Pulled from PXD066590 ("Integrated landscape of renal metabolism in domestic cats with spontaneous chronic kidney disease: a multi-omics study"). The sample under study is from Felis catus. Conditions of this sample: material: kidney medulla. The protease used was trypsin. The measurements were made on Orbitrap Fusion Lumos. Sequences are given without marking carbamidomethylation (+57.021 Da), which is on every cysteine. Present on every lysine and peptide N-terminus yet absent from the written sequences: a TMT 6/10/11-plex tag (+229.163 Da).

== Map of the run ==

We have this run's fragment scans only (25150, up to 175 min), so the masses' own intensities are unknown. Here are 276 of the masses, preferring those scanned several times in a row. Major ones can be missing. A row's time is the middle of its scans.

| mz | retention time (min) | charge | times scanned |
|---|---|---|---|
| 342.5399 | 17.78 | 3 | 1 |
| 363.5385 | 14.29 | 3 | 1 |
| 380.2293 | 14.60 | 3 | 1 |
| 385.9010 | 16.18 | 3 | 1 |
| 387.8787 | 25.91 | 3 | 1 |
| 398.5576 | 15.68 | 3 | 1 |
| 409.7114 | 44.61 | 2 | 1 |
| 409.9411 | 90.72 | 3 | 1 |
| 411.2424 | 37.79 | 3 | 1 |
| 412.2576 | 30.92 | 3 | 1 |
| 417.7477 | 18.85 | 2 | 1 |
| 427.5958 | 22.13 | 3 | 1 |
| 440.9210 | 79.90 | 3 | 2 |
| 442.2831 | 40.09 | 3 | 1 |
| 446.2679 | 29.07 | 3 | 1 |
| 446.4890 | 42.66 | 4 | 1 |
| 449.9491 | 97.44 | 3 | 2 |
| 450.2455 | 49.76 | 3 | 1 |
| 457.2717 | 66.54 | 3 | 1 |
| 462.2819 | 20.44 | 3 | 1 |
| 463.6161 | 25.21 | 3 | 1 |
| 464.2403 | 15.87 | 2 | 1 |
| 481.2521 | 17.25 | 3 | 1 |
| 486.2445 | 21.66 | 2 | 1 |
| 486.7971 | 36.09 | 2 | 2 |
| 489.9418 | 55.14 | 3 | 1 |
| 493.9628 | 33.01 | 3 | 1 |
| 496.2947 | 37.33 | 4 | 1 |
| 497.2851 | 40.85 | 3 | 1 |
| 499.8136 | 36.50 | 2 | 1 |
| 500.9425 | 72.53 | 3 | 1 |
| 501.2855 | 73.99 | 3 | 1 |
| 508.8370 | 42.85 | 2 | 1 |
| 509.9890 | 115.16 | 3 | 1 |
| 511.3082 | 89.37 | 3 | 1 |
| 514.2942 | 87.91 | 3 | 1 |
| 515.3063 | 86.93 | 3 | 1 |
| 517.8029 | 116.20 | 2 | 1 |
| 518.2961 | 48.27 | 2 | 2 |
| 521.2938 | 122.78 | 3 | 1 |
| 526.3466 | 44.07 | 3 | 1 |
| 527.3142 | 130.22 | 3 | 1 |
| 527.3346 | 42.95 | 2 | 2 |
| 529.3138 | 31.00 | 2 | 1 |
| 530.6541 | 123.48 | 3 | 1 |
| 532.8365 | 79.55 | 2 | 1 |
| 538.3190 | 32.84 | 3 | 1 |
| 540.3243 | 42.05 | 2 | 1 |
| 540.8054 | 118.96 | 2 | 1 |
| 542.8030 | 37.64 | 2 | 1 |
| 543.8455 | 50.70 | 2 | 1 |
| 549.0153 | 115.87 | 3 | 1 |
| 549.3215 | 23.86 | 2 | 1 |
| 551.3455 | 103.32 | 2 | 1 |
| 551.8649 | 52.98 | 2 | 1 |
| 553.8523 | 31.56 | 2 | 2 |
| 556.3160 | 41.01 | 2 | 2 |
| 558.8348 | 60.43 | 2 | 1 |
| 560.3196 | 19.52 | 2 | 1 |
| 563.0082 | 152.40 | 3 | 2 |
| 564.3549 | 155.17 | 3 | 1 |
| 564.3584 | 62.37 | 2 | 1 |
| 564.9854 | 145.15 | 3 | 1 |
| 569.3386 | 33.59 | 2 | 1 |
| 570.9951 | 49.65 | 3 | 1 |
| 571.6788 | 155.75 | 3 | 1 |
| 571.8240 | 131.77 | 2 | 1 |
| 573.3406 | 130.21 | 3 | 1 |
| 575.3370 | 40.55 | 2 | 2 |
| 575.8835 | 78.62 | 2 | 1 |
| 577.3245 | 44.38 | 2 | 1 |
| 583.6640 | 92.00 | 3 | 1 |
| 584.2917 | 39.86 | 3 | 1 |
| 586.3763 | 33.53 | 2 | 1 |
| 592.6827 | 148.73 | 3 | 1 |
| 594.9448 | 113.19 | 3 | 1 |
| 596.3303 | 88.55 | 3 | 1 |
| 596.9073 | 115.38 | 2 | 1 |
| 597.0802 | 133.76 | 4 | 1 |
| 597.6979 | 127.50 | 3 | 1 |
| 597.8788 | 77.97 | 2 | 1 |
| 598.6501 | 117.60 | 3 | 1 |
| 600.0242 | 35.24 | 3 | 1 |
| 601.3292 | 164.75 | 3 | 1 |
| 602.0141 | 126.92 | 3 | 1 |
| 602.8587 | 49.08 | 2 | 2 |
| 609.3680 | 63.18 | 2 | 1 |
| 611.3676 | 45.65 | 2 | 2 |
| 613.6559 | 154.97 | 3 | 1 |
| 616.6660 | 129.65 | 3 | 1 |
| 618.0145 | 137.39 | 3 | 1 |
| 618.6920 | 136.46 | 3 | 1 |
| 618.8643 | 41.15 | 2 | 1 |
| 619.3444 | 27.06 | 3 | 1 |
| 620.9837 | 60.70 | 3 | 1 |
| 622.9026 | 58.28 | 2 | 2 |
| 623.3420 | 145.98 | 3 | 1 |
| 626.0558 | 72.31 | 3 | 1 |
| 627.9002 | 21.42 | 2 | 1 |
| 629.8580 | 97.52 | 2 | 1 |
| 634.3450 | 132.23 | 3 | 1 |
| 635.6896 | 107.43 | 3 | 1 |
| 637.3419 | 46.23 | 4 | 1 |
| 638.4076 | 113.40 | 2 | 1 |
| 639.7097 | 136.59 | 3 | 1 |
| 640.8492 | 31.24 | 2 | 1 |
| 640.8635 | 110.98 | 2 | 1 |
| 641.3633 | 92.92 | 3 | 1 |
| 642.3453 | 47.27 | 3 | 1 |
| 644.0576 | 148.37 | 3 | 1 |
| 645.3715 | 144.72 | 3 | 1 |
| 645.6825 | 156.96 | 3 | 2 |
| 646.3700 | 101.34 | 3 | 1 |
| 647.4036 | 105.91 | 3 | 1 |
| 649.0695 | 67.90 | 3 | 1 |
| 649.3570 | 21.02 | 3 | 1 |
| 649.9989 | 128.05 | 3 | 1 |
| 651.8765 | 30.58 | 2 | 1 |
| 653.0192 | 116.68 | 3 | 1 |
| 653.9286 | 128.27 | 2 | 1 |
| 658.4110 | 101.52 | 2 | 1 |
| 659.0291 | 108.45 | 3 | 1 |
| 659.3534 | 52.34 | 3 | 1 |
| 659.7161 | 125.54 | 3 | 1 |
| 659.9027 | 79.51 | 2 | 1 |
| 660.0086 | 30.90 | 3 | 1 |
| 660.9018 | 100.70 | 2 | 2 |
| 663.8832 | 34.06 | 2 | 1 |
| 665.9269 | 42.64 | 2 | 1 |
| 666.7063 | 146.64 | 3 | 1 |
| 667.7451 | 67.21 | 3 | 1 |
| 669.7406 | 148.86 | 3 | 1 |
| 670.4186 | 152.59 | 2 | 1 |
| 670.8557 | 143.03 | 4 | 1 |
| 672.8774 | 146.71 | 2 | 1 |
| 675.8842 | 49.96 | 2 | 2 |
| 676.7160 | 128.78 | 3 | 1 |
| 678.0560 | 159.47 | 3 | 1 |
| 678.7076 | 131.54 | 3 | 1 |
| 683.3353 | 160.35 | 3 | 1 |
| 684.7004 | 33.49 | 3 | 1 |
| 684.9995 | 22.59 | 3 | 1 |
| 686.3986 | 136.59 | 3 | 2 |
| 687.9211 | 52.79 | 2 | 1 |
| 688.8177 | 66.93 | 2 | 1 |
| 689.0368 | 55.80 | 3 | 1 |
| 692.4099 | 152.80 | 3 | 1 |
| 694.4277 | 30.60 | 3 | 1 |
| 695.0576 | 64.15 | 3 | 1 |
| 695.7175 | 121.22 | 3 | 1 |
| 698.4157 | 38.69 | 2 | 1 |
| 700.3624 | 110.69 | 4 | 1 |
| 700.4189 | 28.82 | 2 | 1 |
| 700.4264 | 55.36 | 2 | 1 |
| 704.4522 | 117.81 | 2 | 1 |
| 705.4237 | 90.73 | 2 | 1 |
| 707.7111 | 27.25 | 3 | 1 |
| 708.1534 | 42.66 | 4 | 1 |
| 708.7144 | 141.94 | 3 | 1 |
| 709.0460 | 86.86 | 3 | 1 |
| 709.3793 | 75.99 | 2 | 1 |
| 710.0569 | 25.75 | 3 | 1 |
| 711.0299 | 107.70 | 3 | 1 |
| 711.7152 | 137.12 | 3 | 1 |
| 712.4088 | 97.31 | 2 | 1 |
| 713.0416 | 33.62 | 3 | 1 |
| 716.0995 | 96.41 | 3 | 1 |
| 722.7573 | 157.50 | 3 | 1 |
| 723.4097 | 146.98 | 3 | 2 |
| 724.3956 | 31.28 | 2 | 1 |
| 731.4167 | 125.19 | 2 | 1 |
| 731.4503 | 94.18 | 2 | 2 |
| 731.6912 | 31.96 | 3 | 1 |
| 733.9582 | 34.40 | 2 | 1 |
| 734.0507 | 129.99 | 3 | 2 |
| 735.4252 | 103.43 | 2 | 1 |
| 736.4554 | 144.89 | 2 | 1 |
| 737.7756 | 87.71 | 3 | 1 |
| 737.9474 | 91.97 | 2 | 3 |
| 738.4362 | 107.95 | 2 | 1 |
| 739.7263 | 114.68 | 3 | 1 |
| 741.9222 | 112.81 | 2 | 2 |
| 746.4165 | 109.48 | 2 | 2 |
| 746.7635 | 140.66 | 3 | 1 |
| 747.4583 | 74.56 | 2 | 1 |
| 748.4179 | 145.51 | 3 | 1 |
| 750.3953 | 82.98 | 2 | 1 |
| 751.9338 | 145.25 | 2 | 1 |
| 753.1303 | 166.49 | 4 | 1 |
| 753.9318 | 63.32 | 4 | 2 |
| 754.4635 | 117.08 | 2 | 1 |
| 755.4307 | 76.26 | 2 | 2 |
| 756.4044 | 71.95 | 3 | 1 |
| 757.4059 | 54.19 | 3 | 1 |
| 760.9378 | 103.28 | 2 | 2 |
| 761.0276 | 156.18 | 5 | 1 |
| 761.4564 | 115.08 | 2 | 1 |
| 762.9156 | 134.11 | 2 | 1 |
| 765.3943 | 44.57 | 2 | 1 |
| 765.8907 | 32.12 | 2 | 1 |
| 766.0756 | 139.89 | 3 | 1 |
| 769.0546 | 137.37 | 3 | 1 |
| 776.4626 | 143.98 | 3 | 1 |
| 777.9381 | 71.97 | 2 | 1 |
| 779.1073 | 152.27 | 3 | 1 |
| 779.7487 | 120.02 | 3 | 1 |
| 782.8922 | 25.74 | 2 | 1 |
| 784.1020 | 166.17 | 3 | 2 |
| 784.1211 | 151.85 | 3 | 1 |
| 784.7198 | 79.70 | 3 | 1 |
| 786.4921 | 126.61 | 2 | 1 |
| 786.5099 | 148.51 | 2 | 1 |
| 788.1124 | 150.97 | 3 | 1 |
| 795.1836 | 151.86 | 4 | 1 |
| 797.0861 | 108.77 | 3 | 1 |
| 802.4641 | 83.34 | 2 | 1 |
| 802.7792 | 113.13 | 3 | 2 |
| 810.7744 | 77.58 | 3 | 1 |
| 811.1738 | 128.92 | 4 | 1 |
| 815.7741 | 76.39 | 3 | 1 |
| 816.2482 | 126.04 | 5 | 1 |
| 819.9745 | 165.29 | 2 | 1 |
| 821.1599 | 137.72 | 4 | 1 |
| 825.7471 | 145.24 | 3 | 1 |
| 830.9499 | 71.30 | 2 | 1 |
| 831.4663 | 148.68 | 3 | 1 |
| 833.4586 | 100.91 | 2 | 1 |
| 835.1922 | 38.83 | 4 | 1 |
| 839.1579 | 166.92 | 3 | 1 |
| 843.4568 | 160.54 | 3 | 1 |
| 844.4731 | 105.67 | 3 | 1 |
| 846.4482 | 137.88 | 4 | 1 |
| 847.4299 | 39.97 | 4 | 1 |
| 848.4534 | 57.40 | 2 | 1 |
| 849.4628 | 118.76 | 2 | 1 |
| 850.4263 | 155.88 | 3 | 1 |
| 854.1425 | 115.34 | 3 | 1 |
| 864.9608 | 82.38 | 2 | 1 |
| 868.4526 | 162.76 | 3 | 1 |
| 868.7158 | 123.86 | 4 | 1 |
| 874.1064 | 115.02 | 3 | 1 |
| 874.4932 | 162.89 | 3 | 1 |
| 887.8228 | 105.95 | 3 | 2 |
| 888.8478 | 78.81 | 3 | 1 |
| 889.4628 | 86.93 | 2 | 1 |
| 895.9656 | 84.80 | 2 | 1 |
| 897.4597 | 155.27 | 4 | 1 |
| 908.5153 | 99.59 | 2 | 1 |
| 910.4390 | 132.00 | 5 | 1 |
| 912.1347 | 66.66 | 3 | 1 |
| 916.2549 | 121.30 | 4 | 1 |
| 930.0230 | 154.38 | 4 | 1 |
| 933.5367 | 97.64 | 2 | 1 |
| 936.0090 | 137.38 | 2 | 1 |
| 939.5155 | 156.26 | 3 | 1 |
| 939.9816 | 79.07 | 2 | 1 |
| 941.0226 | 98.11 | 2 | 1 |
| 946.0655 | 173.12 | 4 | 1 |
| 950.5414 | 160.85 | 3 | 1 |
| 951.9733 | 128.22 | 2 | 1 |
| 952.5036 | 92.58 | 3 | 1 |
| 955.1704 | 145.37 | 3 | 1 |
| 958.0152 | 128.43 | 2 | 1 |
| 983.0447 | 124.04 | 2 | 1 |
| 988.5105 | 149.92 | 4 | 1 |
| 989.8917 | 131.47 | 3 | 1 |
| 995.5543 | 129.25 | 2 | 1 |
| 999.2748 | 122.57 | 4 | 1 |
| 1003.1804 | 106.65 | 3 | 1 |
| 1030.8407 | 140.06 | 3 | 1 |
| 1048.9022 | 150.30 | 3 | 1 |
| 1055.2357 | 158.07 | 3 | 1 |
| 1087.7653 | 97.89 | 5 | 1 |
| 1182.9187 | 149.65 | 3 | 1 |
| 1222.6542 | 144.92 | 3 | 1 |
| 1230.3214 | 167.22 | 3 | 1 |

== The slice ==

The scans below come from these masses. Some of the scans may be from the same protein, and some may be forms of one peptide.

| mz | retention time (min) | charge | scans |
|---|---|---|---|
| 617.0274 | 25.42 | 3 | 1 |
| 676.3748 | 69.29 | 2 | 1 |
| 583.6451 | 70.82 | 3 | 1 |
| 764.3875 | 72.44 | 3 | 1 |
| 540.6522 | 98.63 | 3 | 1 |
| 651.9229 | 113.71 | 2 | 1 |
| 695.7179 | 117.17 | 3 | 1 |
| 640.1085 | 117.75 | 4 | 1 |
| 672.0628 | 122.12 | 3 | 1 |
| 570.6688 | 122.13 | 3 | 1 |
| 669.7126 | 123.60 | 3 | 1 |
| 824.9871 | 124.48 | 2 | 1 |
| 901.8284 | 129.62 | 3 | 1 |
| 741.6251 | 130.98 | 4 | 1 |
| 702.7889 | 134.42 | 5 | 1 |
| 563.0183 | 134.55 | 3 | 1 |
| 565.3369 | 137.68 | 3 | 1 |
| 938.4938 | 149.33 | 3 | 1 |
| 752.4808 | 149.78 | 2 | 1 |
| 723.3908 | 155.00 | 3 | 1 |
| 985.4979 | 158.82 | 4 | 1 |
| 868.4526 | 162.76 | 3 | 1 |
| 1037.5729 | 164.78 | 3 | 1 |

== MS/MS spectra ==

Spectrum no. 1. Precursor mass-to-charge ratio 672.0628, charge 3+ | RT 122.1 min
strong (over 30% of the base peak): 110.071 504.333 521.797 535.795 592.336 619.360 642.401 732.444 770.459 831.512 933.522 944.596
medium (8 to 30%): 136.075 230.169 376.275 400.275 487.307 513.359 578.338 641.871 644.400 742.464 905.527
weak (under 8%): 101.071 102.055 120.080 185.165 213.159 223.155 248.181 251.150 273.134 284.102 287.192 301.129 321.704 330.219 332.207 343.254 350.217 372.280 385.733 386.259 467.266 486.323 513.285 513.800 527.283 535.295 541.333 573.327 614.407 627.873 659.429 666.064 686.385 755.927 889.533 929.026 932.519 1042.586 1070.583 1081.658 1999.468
Peak assignments: immonium Q 101.071 | immonium E 102.055 | immonium H 110.071 | immonium Y 136.075 | internal LV-CO 185.165 | internal LV 213.159 | internal HL-CO 223.155 | intact tag 230.169 | internal HL 251.150 | internal YH-CO 273.134 | b1 287.192 | internal YH 301.129 | internal HLV 350.217 | a2 372.280 | y1 376.275 | b2 400.275 | y2-H2O 486.323 | y2-NH3 487.307 | y2 504.333 | internal YHLV 513.285 | b3 513.359 | b7-NH3²⁺ 527.283 | b7²⁺ 535.795 | y7²⁺ 541.333 | b8²⁺ 592.336 | a4 614.407 | y3 619.360 | b9²⁺ 641.871 | b4 642.401 | precursor-H2O³⁺ 666.064 | y4 732.444 | a5 742.464 | b11²⁺ 755.927 | b5 770.459 | y5 831.512 | a6 905.527 | b6 933.522 | y6 944.596 | a7 1042.586 | b7 1070.583 | y7 1081.658
Interpretation: GLLEQYHLVLDQK (confidence 99%)
From: Beta-glucuronidase (GUSB, O97524)

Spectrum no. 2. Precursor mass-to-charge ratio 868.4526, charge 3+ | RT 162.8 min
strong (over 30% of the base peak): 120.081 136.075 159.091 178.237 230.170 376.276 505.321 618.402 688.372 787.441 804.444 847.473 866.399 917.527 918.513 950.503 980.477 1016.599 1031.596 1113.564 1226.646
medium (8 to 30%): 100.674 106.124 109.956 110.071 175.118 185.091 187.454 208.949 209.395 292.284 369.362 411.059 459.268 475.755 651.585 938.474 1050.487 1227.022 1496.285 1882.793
Peak assignments: immonium Y 136.075 | immonium W 159.091 | intact tag 230.170 | y1 376.276 | y2 505.321 | y3 618.402 | b4 688.372 | b5 787.441 | y6 847.473 | y7 918.513 | b6 950.503 | y8 1031.596 | b7 1113.564 | b8 1226.646
Interpretation: SIEEVYYLWCLAGGDLEK (confidence 99%)
From: TBC1 domain containing kinase (TBCK, A0ABI7ZKW6)

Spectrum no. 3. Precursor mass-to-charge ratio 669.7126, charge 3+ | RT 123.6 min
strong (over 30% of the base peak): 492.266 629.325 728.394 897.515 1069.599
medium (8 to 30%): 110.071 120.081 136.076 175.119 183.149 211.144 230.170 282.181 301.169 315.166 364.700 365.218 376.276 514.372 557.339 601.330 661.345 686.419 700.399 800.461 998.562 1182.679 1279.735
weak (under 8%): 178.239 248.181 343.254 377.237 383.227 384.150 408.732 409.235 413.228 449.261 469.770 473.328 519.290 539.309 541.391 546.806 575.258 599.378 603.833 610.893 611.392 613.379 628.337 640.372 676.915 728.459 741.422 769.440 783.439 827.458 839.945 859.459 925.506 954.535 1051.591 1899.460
Peak assignments: immonium H 110.071 | immonium F 120.081 | y1 175.119 | internal PL-CO 183.149 | internal PL 211.144 | intact tag 230.170 | internal PLA 282.181 | b3²⁺ 315.166 | b4²⁺ 364.700 | b1 377.237 | internal PLAT 383.227 | internal PNGD 384.150 | b5²⁺ 413.228 | y8²⁺ 449.261 | b6²⁺ 469.770 | b2 492.266 | y4 514.372 | b8-H2O²⁺ 546.806 | a3 601.330 | y5-H2O 611.392 | b3 629.325 | y12²⁺ 640.372 | y6 686.419 | a4 700.399 | b4 728.394 | y7-NH3 783.439 | y7 800.461 | y8 897.515 | y9 998.562 | y10-H2O 1051.591 | y10 1069.599 | y11 1182.679 | y12 1279.735
Interpretation: FDHVPLATPNGDILIR (confidence 99%)
From: ATP binding cassette subfamily D member 3 (ABCD3, A0ABI7Y4W8)

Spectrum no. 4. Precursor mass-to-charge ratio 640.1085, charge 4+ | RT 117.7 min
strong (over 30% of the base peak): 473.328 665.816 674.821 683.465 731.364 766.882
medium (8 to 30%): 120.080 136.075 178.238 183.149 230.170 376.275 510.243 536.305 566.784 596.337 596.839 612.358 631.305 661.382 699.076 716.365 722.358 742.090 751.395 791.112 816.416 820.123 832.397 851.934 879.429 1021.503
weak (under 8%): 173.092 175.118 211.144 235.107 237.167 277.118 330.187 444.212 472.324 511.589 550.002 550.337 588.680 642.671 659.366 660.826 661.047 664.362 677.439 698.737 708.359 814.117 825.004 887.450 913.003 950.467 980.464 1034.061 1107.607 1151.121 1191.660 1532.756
Peak assignments: internal AT 173.092 | internal PI-CO 183.149 | internal PI 211.144 | intact tag 230.170 | y2²⁺ 237.167 | b4²⁺ 330.187 | y1 376.275 | y2 473.328 | b7²⁺ 510.243 | b8²⁺ 566.784 | b9²⁺ 631.305 | b4 659.366 | b10-H2O²⁺ 665.816 | b10²⁺ 674.821 | y4 683.465 | b11-H2O²⁺ 722.358 | b11²⁺ 731.364 | b12²⁺ 766.882 | b13²⁺ 816.416 | b14²⁺ 851.934 | b15²⁺ 887.450 | b12 1532.756
Interpretation: RGTDECAIESIAVAATPIPK (confidence 99%)
From: Dipeptidyl peptidase 1 (CTSC, A0ABI7Y3X7)

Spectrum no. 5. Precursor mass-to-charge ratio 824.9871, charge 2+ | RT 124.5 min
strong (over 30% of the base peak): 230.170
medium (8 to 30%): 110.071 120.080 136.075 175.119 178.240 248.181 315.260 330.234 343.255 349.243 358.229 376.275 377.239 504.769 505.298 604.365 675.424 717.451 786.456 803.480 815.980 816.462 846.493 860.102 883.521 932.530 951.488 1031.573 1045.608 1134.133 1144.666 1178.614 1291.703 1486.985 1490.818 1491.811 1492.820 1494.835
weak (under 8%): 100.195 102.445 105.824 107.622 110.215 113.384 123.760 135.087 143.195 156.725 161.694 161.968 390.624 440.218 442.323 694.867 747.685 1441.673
Peak assignments: immonium F 120.080 | intact tag 230.170 | a1 349.243 | y1 376.275 | b1 377.239 | b2 505.298 | b3 604.365 | y4 675.424 | b4 717.451 | y5-NH3 786.456 | y5 803.480 | precursor-H2O²⁺ 815.980 | b5 846.493 | y6 932.530 | b7 1031.573 | y7 1045.608 | b8 1144.666
Interpretation: FQVLEQGLEK (confidence 99%)
From: Olfactomedin-like domain-containing protein (OLFML1, A0ABI7ZG61)

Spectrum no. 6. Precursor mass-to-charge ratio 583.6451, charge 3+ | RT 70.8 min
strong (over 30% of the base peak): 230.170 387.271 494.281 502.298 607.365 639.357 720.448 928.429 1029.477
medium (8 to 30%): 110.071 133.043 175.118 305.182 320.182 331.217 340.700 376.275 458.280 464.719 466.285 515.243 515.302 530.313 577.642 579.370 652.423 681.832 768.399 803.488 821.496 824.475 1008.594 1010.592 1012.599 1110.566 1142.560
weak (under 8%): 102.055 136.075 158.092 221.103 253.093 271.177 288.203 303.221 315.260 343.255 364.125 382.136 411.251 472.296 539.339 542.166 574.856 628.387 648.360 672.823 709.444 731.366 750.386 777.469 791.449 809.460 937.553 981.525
Peak assignments: immonium E 102.055 | immonium H 110.071 | immonium C(cam) 133.043 | immonium Y 136.075 | y1-NH3 158.092 | y1 175.118 | intact tag 230.170 | internal HD 253.093 | y2-NH3 271.177 | y2 288.203 | a1 303.221 | y5²⁺ 320.182 | b1 331.217 | internal EHD-H2O 364.125 | internal EHD 382.136 | y3 387.271 | y7²⁺ 464.719 | a2 466.285 | b2 494.281 | y4 502.298 | y8²⁺ 515.243 | internal CEHD 542.166 | precursor-H2O³⁺ 577.642 | a3 579.370 | b3 607.365 | y5 639.357 | b9-H2O²⁺ 672.823 | b9²⁺ 681.832 | b4 720.448 | b10²⁺ 731.366 | y6-H2O 750.386 | y6 768.399 | b5-H2O 803.488 | b5 821.496 | y7 928.429 | b6 981.525 | y8 1029.477 | b7 1110.566 | y9 1142.560
Interpretation: TYILTCEHDVLR (confidence 99%)
From: Neutral cholesterol ester hydrolase 1 (NCEH1, A0ABI7WPK8)

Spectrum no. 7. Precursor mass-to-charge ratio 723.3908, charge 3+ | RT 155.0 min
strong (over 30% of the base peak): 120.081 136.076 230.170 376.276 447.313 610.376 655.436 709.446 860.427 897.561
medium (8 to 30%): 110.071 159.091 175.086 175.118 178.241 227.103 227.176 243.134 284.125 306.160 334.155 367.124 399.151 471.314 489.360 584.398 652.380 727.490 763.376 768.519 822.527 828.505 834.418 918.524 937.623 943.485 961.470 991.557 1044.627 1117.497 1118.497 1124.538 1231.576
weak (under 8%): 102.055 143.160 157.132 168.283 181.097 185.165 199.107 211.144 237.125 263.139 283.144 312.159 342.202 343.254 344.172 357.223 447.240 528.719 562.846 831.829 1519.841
Peak assignments: immonium E 102.055 | immonium F 120.081 | immonium Y 136.076 | immonium W 159.091 | y1 175.118 | intact tag 230.170 | y2-NH3 344.172 | b3 471.314 | b4 584.398 | b5 655.436 | y6 763.376 | b6 768.519 | y7 860.427 | b7 897.561 | y8 961.470 | b8 1044.627 | y9 1124.538
Interpretation: AGLLALEFYTPEVSSWR (confidence 99%)
From: Dipeptidyl aminopeptidase III (P3H1, A0ABI8ASH2)

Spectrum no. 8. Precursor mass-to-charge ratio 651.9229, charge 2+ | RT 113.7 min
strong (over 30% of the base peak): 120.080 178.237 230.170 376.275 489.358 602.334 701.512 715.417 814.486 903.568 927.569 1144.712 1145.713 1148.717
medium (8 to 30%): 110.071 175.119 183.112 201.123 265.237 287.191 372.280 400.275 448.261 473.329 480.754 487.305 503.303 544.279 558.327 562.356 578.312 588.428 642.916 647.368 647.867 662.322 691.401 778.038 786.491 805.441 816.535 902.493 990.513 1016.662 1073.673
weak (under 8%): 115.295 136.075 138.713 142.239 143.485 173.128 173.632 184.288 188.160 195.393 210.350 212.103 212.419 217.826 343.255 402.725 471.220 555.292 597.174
Peak assignments: internal IS-CO 173.128 | internal IS-H2O 183.112 | internal IS 201.123 | intact tag 230.170 | b1 287.191 | a2 372.280 | y1 376.275 | b2 400.275 | b3 487.305 | y2 489.358 | y3 588.428 | b4 602.334 | precursor-H2O²⁺ 642.916 | y4 701.512 | b5 715.417 | a6 786.491 | b6 814.486 | y5 816.535 | y6 903.568 | b7 927.569 | y7 1016.662
Interpretation: GISDLVLK (confidence 99%)
From: ATP binding cassette subfamily D member 3 (ABCD3, A0ABI7Y4W8)

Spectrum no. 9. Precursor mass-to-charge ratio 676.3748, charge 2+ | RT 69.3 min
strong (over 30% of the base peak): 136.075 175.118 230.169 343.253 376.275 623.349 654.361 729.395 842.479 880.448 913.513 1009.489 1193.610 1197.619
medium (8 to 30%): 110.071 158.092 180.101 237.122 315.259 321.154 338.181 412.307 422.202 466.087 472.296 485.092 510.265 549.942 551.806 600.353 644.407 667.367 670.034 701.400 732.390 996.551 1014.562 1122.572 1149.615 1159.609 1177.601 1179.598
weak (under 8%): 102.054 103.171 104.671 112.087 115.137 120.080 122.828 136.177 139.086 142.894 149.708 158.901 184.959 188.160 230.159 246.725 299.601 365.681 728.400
Peak assignments: immonium E 102.054 | immonium R-NH3 112.087 | immonium Y 136.075 | y1-NH3 158.092 | y1 175.118 | intact tag 230.169 | a1 315.259 | y2-NH3 321.154 | y2 338.181 | b1 343.253 | y3-NH3 422.202 | b2 472.296 | y4 510.265 | b3 600.353 | y5 623.349 | precursor-H2O²⁺ 667.367 | a4 701.400 | b4 729.395 | b5 842.479 | y7 880.448 | b6 913.513 | b7-H2O 996.551 | y8 1009.489 | b7 1014.562 | b8-H2O 1159.609
Interpretation: LEQEIATYR (confidence 99%)
From: IF rod domain-containing protein (KRT19, A0ABI7Z384)

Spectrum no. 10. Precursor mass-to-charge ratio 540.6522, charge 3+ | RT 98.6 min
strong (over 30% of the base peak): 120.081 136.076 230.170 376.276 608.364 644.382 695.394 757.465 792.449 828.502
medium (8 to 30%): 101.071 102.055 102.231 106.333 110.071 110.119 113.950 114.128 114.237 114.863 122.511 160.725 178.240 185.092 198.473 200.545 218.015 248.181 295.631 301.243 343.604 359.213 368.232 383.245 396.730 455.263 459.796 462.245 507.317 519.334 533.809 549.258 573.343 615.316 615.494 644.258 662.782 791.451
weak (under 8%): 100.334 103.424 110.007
Peak assignments: immonium E 102.055 | internal PS 185.092 | intact tag 230.170 | b1 359.213 | y1 376.276 | y5²⁺ 396.730 | y2 507.317 | b3 573.343 | y3 608.364 | b4 644.382 | y4 695.394 | b5 757.465 | y5 792.449 | b6 828.502
Interpretation: EITALAPSTMK (confidence 99%)
From: Actin, cytoplasmic 1 (ACTB, A0ABI7WIJ4)

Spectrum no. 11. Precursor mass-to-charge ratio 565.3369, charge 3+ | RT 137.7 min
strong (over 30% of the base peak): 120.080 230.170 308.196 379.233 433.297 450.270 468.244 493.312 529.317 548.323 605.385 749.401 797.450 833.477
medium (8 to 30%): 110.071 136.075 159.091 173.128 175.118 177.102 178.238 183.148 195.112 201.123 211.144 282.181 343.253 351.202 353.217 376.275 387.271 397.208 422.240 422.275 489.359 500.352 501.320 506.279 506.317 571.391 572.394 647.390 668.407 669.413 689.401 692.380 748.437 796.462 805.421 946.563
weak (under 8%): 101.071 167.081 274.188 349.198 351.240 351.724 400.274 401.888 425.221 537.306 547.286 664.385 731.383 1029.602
Peak assignments: immonium Y 136.075 | intact tag 230.170 | y1 376.275 | y2 433.297 | b2 506.317 | y3 548.323 | b3 605.385 | y4 647.390 | y5 748.437 | b5 833.477 | b6 946.563 | b7-H2O 1029.602
Interpretation: YIVPMITVDGK (confidence 99%)
From: Aldo-keto reductase family 1 member A1 (AKR1A1, A0ABI8A0B5)

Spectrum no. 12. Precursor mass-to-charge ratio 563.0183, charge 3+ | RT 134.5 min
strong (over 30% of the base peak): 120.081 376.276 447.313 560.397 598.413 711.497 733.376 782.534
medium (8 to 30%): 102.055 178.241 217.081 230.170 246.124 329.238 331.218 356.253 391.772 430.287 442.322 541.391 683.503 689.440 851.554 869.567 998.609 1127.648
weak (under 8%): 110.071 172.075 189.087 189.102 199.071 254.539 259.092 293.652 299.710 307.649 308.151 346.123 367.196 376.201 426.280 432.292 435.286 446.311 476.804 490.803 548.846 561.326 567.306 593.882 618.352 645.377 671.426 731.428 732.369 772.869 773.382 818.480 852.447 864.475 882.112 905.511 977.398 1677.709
Peak assignments: immonium E 102.055 | internal SE-CO 189.087 | internal SE-H2O 199.071 | internal SE 217.081 | intact tag 230.170 | internal EE 259.092 | b1 329.238 | internal SEE 346.123 | y1 376.276 | y2-NH3 430.287 | b2 442.322 | y2 447.313 | b3 541.391 | y3 560.397 | b4 598.413 | y4-H2O 671.426 | a5 683.503 | y4 689.440 | b5 711.497 | b6 782.534 | y5 818.480 | b7-H2O 851.554 | b7 869.567 | y6 905.511 | b8 998.609 | b9 1127.648
Interpretation: VLVGLASEELAK (confidence 99%)
From: Extended synaptotagmin 2 (ESYT2, A0ABI7VRF6)

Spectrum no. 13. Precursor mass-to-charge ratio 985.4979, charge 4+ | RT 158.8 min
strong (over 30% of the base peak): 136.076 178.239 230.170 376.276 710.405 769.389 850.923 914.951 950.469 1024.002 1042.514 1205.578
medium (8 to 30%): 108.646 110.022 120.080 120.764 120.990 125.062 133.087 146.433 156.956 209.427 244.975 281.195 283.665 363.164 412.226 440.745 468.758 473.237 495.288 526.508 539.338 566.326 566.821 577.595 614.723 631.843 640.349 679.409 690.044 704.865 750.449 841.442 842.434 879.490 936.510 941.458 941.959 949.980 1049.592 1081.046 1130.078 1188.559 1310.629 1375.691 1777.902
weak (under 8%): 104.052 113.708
Peak assignments: immonium M 104.052 | immonium F 120.080 | immonium Y 136.076 | intact tag 230.170 | b3²⁺ 283.665 | internal YQA 363.164 | y1 376.276 | b7²⁺ 468.758 | b2 495.288 | y2 539.338 | b3 566.326 | b9-H2O²⁺ 566.821 | b10²⁺ 640.349 | b4 679.409 | b11²⁺ 704.865 | y4 710.405 | b5 750.449 | b12²⁺ 769.389 | y5 841.442 | b13²⁺ 850.923 | b6 879.490 | b14²⁺ 914.951 | b7 936.510 | b15-H2O²⁺ 941.458 | b15-NH3²⁺ 941.959 | b15²⁺ 950.469 | b16²⁺ 1024.002 | y7 1042.514 | b8 1049.592 | b18²⁺ 1130.078 | y8-NH3 1188.559 | y8 1205.578 | y10 1375.691
Interpretation: QHALAEGLTEEEYQAFLVYAAGIYSNMGNYK (confidence 99%)
From: Dipeptidyl aminopeptidase III (P3H1, A0ABI8ASH2)

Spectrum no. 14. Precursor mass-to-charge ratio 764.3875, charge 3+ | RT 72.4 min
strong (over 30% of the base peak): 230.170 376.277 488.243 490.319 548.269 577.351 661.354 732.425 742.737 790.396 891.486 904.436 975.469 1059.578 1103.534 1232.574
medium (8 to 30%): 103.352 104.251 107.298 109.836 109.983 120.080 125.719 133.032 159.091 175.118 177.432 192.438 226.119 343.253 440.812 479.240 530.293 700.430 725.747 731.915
Peak assignments: immonium W 159.091 | internal PAG 226.119 | intact tag 230.170 | y1 376.277 | y2 490.319 | y8²⁺ 530.293 | b3 548.269 | y3 577.351 | b4 661.354 | b5 790.396 | y6 891.486 | b6 904.436 | b7 975.469 | y8 1059.578 | b8 1103.534 | b9 1232.574
Interpretation: SACLENAQEPAGAWSNK (confidence 99%)
From: Vigilin (HDLBP, A0ABI7XHM9)

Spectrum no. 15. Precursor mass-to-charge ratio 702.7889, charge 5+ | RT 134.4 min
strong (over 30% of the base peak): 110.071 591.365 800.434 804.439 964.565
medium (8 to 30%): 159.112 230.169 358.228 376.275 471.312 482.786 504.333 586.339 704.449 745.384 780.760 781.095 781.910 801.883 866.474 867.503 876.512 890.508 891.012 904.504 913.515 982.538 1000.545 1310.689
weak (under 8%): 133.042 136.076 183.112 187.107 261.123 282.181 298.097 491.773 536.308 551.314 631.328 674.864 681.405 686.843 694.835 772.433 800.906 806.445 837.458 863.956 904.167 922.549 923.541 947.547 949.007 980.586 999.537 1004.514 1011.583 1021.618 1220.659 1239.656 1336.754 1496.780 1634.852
Peak assignments: immonium H 110.071 | immonium C(cam) 133.042 | immonium Y 136.076 | internal SV-CO 159.112 | internal SV 187.107 | intact tag 230.169 | internal PY 261.123 | internal CH 298.097 | b1 358.228 | y1 376.275 | b2 471.312 | y6²⁺ 482.786 | y2 504.333 | y7²⁺ 551.314 | b3 586.339 | y3 591.365 | y8²⁺ 631.328 | y9-H2O²⁺ 686.843 | y4 704.449 | y10²⁺ 745.384 | a5 772.433 | y18³⁺ 780.760 | y18³⁺ iso1 781.095 | b5 800.434 | y11-NH3²⁺ 800.906 | y19³⁺ 804.439 | y20³⁺ 837.458 | y21³⁺ 866.474 | b15²⁺ 890.508 | b15²⁺ iso1 891.012 | y22³⁺ 904.167 | y22³⁺ iso1 904.504 | b6 913.515 | y6-NH3 947.547 | y6 964.565 | b7-H2O 982.538 | y15²⁺ 999.537 | b7 1000.545
Interpretation: QIDDVLSVASVRPAVLQVECHPYLSQK (confidence 99%)
From: Aldo-keto reductase family 1 member A1 (AKR1A1, A0ABI8A0B5)

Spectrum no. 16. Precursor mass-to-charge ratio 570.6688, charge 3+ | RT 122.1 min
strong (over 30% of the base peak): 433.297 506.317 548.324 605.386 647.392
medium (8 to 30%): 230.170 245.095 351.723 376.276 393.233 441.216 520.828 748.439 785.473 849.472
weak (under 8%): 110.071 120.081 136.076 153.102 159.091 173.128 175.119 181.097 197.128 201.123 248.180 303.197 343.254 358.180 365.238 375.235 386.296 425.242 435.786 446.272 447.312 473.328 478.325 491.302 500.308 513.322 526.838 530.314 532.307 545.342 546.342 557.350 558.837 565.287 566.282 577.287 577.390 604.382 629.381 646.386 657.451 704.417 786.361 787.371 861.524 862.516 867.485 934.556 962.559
Against scan 11, the neutral mass is about 16.00 Da heavier. Recurring here: scan 11's b2, b3, y1, y2, y3, y4 and y5. Moved by the same mass: scan 11's b5 to 849.472, b6 to 962.559.
Peak assignments: immonium Y 136.076 | internal TV-CO 173.128 | internal VP 197.128 | internal TV 201.123 | intact tag 230.170 | internal PM[+15.9949] 245.095 | internal PM[+15.9949]I 358.180 | a1 365.238 | y1 376.276 | b1 393.233 | y2 433.297 | a2 478.325 | b2 506.317 | y3-H2O 530.314 | y3 548.324 | a3 577.390 | b3 605.386 | y4-H2O 629.381 | y4 647.392 | y5 748.439 | b5-CH4SO 785.473 | b5 849.472 | y6 861.524 | b6 962.559
Interpretation: YIVPM[+15.9949]ITVDGK (confidence 99%)
From: Aldo-keto reductase family 1 member A1 (AKR1A1, A0ABI8A0B5)

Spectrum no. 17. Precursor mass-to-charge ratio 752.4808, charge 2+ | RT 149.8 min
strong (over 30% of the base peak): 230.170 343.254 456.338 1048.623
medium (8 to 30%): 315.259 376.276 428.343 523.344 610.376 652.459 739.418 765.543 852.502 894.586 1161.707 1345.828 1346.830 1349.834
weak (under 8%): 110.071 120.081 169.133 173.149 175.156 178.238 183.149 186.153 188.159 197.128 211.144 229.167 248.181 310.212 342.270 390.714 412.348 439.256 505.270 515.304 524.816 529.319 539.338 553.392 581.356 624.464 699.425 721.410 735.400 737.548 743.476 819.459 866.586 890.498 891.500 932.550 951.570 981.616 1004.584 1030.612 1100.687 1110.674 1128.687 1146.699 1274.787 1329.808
Peak assignments: internal LP-CO 183.149 | internal LP 211.144 | intact tag 230.170 | a1 315.259 | b1 343.254 | a2 428.343 | b2 456.338 | y9²⁺ 524.816 | b3 553.392 | y10²⁺ 581.356 | precursor-H2O²⁺ 743.476 | y8 951.570 | y9 1048.623 | y10 1161.707
Interpretation: LLPGGPRPRRR (confidence 75%)
From: Protein amnionless (AMN, A0ABI7X4K0), if the peptide is right

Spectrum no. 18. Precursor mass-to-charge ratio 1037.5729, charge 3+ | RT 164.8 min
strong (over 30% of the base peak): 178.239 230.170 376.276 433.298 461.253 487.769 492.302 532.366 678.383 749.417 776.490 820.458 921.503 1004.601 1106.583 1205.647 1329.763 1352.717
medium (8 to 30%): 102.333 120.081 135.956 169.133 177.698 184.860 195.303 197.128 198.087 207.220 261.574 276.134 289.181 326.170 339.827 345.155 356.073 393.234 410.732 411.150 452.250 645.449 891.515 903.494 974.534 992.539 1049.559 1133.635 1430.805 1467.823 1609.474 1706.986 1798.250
Peak assignments: immonium F 120.081 | internal PV-CO 169.133 | internal PV 197.128 | intact tag 230.170 | internal FQ 276.134 | internal PVE 326.170 | y1 376.276 | b1 393.234 | y2 433.298 | b2 492.302 | y3 532.366 | y4 645.449 | b3 678.383 | b4 749.417 | y5 776.490 | b5 820.458 | y6 891.515 | b6-H2O 903.494 | b6 921.503 | b7-H2O 974.534 | b7 992.539 | y7 1004.601 | b8 1049.559 | b9 1106.583 | y8 1133.635 | b10 1205.647 | y10 1329.763 | b11 1352.717 | y11 1430.805
Interpretation: YVWAATAGGVFQSITPVEIDMIVGK (confidence 99%)
From: Profilin (PFN2, A0ABI7Y551)

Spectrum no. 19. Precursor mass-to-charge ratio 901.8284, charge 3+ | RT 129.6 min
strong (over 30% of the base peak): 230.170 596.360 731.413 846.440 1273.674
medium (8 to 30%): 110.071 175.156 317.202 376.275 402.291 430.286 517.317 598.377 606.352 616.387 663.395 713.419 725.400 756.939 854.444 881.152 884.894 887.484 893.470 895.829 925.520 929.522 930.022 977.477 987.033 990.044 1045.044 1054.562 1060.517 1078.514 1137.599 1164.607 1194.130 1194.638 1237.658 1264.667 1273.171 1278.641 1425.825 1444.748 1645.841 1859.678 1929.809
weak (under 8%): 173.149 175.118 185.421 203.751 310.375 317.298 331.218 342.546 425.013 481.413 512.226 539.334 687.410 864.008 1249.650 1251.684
Peak assignments: intact tag 230.170 | b1 317.202 | y1 376.275 | a2 402.291 | b2 430.286 | b3 517.317 | y2 539.334 | y3 596.360 | b4-H2O 598.377 | y6²⁺ 606.352 | b4 616.387 | y8²⁺ 713.419 | y4 725.400 | b5 731.413 | y9²⁺ 756.939 | b6 846.440 | y5 854.444 | y11²⁺ 864.008 | precursor-H2O³⁺ 895.829 | b13²⁺ 925.520 | y12²⁺ 929.522 | y12²⁺ iso1 930.022 | b7 977.477 | y13²⁺ 987.033 | b14²⁺ 990.044 | b15²⁺ 1054.562 | b8-H2O 1060.517 | y16²⁺ 1137.599 | b17²⁺ 1164.607 | y17²⁺ 1194.130 | y17²⁺ iso1 1194.638 | b10 1278.641 | y8 1425.825
Interpretation: SLSVDDMTLSTLKEEGYK (confidence 99%)
From: Dihydropyrimidine dehydrogenase [NADP(+)] (DPYD, A0ABI7YEE6)

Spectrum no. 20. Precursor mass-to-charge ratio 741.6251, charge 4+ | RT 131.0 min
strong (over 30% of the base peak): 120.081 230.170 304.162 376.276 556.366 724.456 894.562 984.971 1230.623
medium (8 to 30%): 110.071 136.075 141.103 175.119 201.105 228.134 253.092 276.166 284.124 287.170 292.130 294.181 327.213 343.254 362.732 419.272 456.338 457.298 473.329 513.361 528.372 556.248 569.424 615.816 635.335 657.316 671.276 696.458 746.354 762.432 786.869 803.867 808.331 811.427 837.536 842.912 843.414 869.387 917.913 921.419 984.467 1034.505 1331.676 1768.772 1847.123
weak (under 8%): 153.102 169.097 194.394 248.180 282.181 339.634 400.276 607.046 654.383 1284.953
Peak assignments: none made
Interpretation: unassigned

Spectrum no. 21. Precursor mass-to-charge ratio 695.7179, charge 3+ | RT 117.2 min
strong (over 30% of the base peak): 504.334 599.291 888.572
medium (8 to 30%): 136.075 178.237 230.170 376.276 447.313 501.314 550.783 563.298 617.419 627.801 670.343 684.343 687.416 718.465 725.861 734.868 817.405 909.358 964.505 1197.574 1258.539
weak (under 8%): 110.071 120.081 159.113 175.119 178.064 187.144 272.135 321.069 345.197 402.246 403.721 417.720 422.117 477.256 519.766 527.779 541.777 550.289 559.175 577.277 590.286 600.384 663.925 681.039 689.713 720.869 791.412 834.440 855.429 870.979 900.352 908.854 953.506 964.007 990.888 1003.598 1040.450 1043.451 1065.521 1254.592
Peak assignments: immonium F 120.081 | intact tag 230.170 | b1 345.197 | y1 376.276 | b5²⁺ 417.720 | y2 447.313 | y3 504.334 | b7²⁺ 541.777 | b8-H2O²⁺ 590.286 | b8²⁺ 599.291 | y4 617.419 | b9²⁺ 627.801 | b4-NH3 670.343 | b10²⁺ 684.343 | precursor-H2O³⁺ 689.713 | y5 718.465 | b11-H2O²⁺ 725.861 | b11²⁺ 734.868 | b12²⁺ 791.412 | b5-NH3 817.405 | y14²⁺ 870.979 | y7 888.572 | y8 1003.598 | b7-NH3 1065.521 | b8 1197.574 | b9 1254.592
Interpretation: DREGFFTN[+0.9840]GLTLGAK (confidence 99%)
From: Profilin (PFN2, A0ABI7Y551)

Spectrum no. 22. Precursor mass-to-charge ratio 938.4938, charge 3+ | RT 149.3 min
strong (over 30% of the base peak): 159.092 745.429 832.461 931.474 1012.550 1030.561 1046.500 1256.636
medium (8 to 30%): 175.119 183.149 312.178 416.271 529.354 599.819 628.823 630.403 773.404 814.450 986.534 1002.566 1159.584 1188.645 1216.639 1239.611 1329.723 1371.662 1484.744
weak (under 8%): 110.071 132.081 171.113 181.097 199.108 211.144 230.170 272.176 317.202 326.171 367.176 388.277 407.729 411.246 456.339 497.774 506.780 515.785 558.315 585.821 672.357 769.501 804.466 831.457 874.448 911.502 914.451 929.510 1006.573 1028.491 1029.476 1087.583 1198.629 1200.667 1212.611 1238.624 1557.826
Peak assignments: immonium H 110.071 | immonium W 159.092 | internal PT-CO 171.113 | y1 175.119 | internal PT-H2O 181.097 | internal PI-CO 183.149 | internal PT 199.108 | internal PI 211.144 | intact tag 230.170 | y2 312.178 | b1 317.202 | internal IDP 326.171 | a2 388.277 | y3 411.246 | b2 416.271 | b3 529.354 | y4 558.315 | y11²⁺ 628.823 | b4 630.403 | y5 672.357 | b5 745.429 | y6 773.404 | a6 804.466 | b6-H2O 814.450 | b6 832.461 | y7 874.448 | b7-H2O 911.502 | y8-NH3 914.451 | b7 929.510 | y8 931.474 | a8 1002.566 | b8-H2O 1012.550 | y9-H2O 1028.491 | y9-NH3 1029.476 | b8 1030.561 | y9 1046.500 | y10 1159.584 | a9 1188.645 | b9-H2O 1198.629 | b9 1216.639 | y11-H2O 1238.624 | y11-NH3 1239.611 | y11 1256.636 | b10 1329.723 | y12 1371.662 | y13 1484.744 | b12 1557.826
Interpretation: SVLTDSPTWIIDPIDGTTNFVHR (confidence 99%)
From: Inositol-1-monophosphatase (IMPA1, A0ABI7W7E2)

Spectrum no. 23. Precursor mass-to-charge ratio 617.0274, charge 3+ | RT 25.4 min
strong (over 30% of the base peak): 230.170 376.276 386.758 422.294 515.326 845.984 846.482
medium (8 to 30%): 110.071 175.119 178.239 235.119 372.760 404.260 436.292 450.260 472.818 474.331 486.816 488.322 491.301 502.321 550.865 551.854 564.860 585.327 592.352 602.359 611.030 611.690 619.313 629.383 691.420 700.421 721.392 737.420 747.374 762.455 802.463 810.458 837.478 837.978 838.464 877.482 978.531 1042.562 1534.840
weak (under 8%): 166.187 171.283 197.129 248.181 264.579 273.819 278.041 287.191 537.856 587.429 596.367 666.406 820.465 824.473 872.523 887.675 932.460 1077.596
Peak assignments: y1 175.119 | intact tag 230.170 | b1 287.191 | b3²⁺ 404.260 | b2 450.260 | b5²⁺ 502.321 | b6²⁺ 551.854 | precursor-H2O³⁺ 611.030 | y6 619.313 | b8²⁺ 666.406 | y11²⁺ 700.421 | y7 747.374 | b11²⁺ 802.463 | b12²⁺ 837.978 | y10 1042.562
Interpretation: GYKPVVQTTGNAR (confidence 99%)
From: Neutral cholesterol ester hydrolase 1 (NCEH1, A0ABI7WPK8)

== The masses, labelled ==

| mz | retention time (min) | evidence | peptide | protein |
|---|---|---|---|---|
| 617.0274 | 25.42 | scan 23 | GYKPVVQTTGNAR | NCEH1 |
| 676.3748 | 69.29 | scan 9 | LEQEIATYR | KRT19 |
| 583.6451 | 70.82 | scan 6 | TYILTCEHDVLR | NCEH1 |
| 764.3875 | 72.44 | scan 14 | SACLENAQEPAGAWSNK | HDLBP |
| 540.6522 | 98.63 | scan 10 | EITALAPSTMK | ACTB |
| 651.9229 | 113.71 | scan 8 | GISDLVLK | ABCD3 |
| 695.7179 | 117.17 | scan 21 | DREGFFTN[+0.9840]GLTLGAK | PFN2 |
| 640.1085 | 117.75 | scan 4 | RGTDECAIESIAVAATPIPK | CTSC |
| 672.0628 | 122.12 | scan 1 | GLLEQYHLVLDQK | GUSB |
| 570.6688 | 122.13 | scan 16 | YIVPM[+15.9949]ITVDGK | AKR1A1 |
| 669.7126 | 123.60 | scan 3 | FDHVPLATPNGDILIR | ABCD3 |
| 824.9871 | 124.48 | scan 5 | FQVLEQGLEK | OLFML1 |
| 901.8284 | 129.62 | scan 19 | SLSVDDMTLSTLKEEGYK | DPYD |
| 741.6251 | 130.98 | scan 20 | unlabelled | - |
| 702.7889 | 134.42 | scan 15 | QIDDVLSVASVRPAVLQVECHPYLSQK | AKR1A1 |
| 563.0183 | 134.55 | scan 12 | VLVGLASEELAK | ESYT2 |
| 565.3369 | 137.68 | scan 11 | YIVPMITVDGK | AKR1A1 |
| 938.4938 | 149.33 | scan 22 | SVLTDSPTWIIDPIDGTTNFVHR | IMPA1 |
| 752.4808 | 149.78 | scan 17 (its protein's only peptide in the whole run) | LLPGGPRPRRR (uncertain) | AMN, if the peptide is right (rests on one peptide) |
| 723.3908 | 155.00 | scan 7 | AGLLALEFYTPEVSSWR | P3H1 |
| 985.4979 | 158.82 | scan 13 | QHALAEGLTEEEYQAFLVYAAGIYSNMGNYK | P3H1 |
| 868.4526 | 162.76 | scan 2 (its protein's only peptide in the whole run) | SIEEVYYLWCLAGGDLEK | TBCK (rests on one peptide) |
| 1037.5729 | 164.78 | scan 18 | YVWAATAGGVFQSITPVEIDMIVGK | PFN2 |

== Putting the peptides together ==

- Scans 3 and 8: 2 peptides of ATP binding cassette subfamily D member 3 (ABCD3, A0ABI7Y4W8). These scans cover residues 457-472 and 551-558 of its 674 residues.
- Scans 6 and 23: 2 peptides of Neutral cholesterol ester hydrolase 1 (NCEH1, A0ABI7WPK8). These scans cover residues 299-311 and 340-351 of its 408 residues.
- Scans 7 and 13: 2 peptides of Dipeptidyl aminopeptidase III (P3H1, A0ABI8ASH2). These scans cover residues 179-209 and 651-667 of its 839 residues.
- Scans 11, 15 and 16: 2 peptides of Aldo-keto reductase family 1 member A1 (AKR1A1, A0ABI8A0B5). These scans cover residues 168-194 and 298-308 of its 325 residues.
- Scans 18 and 21: 2 peptides of Profilin (PFN2, A0ABI7Y551). These scans cover residues 30-69 of its 188 residues.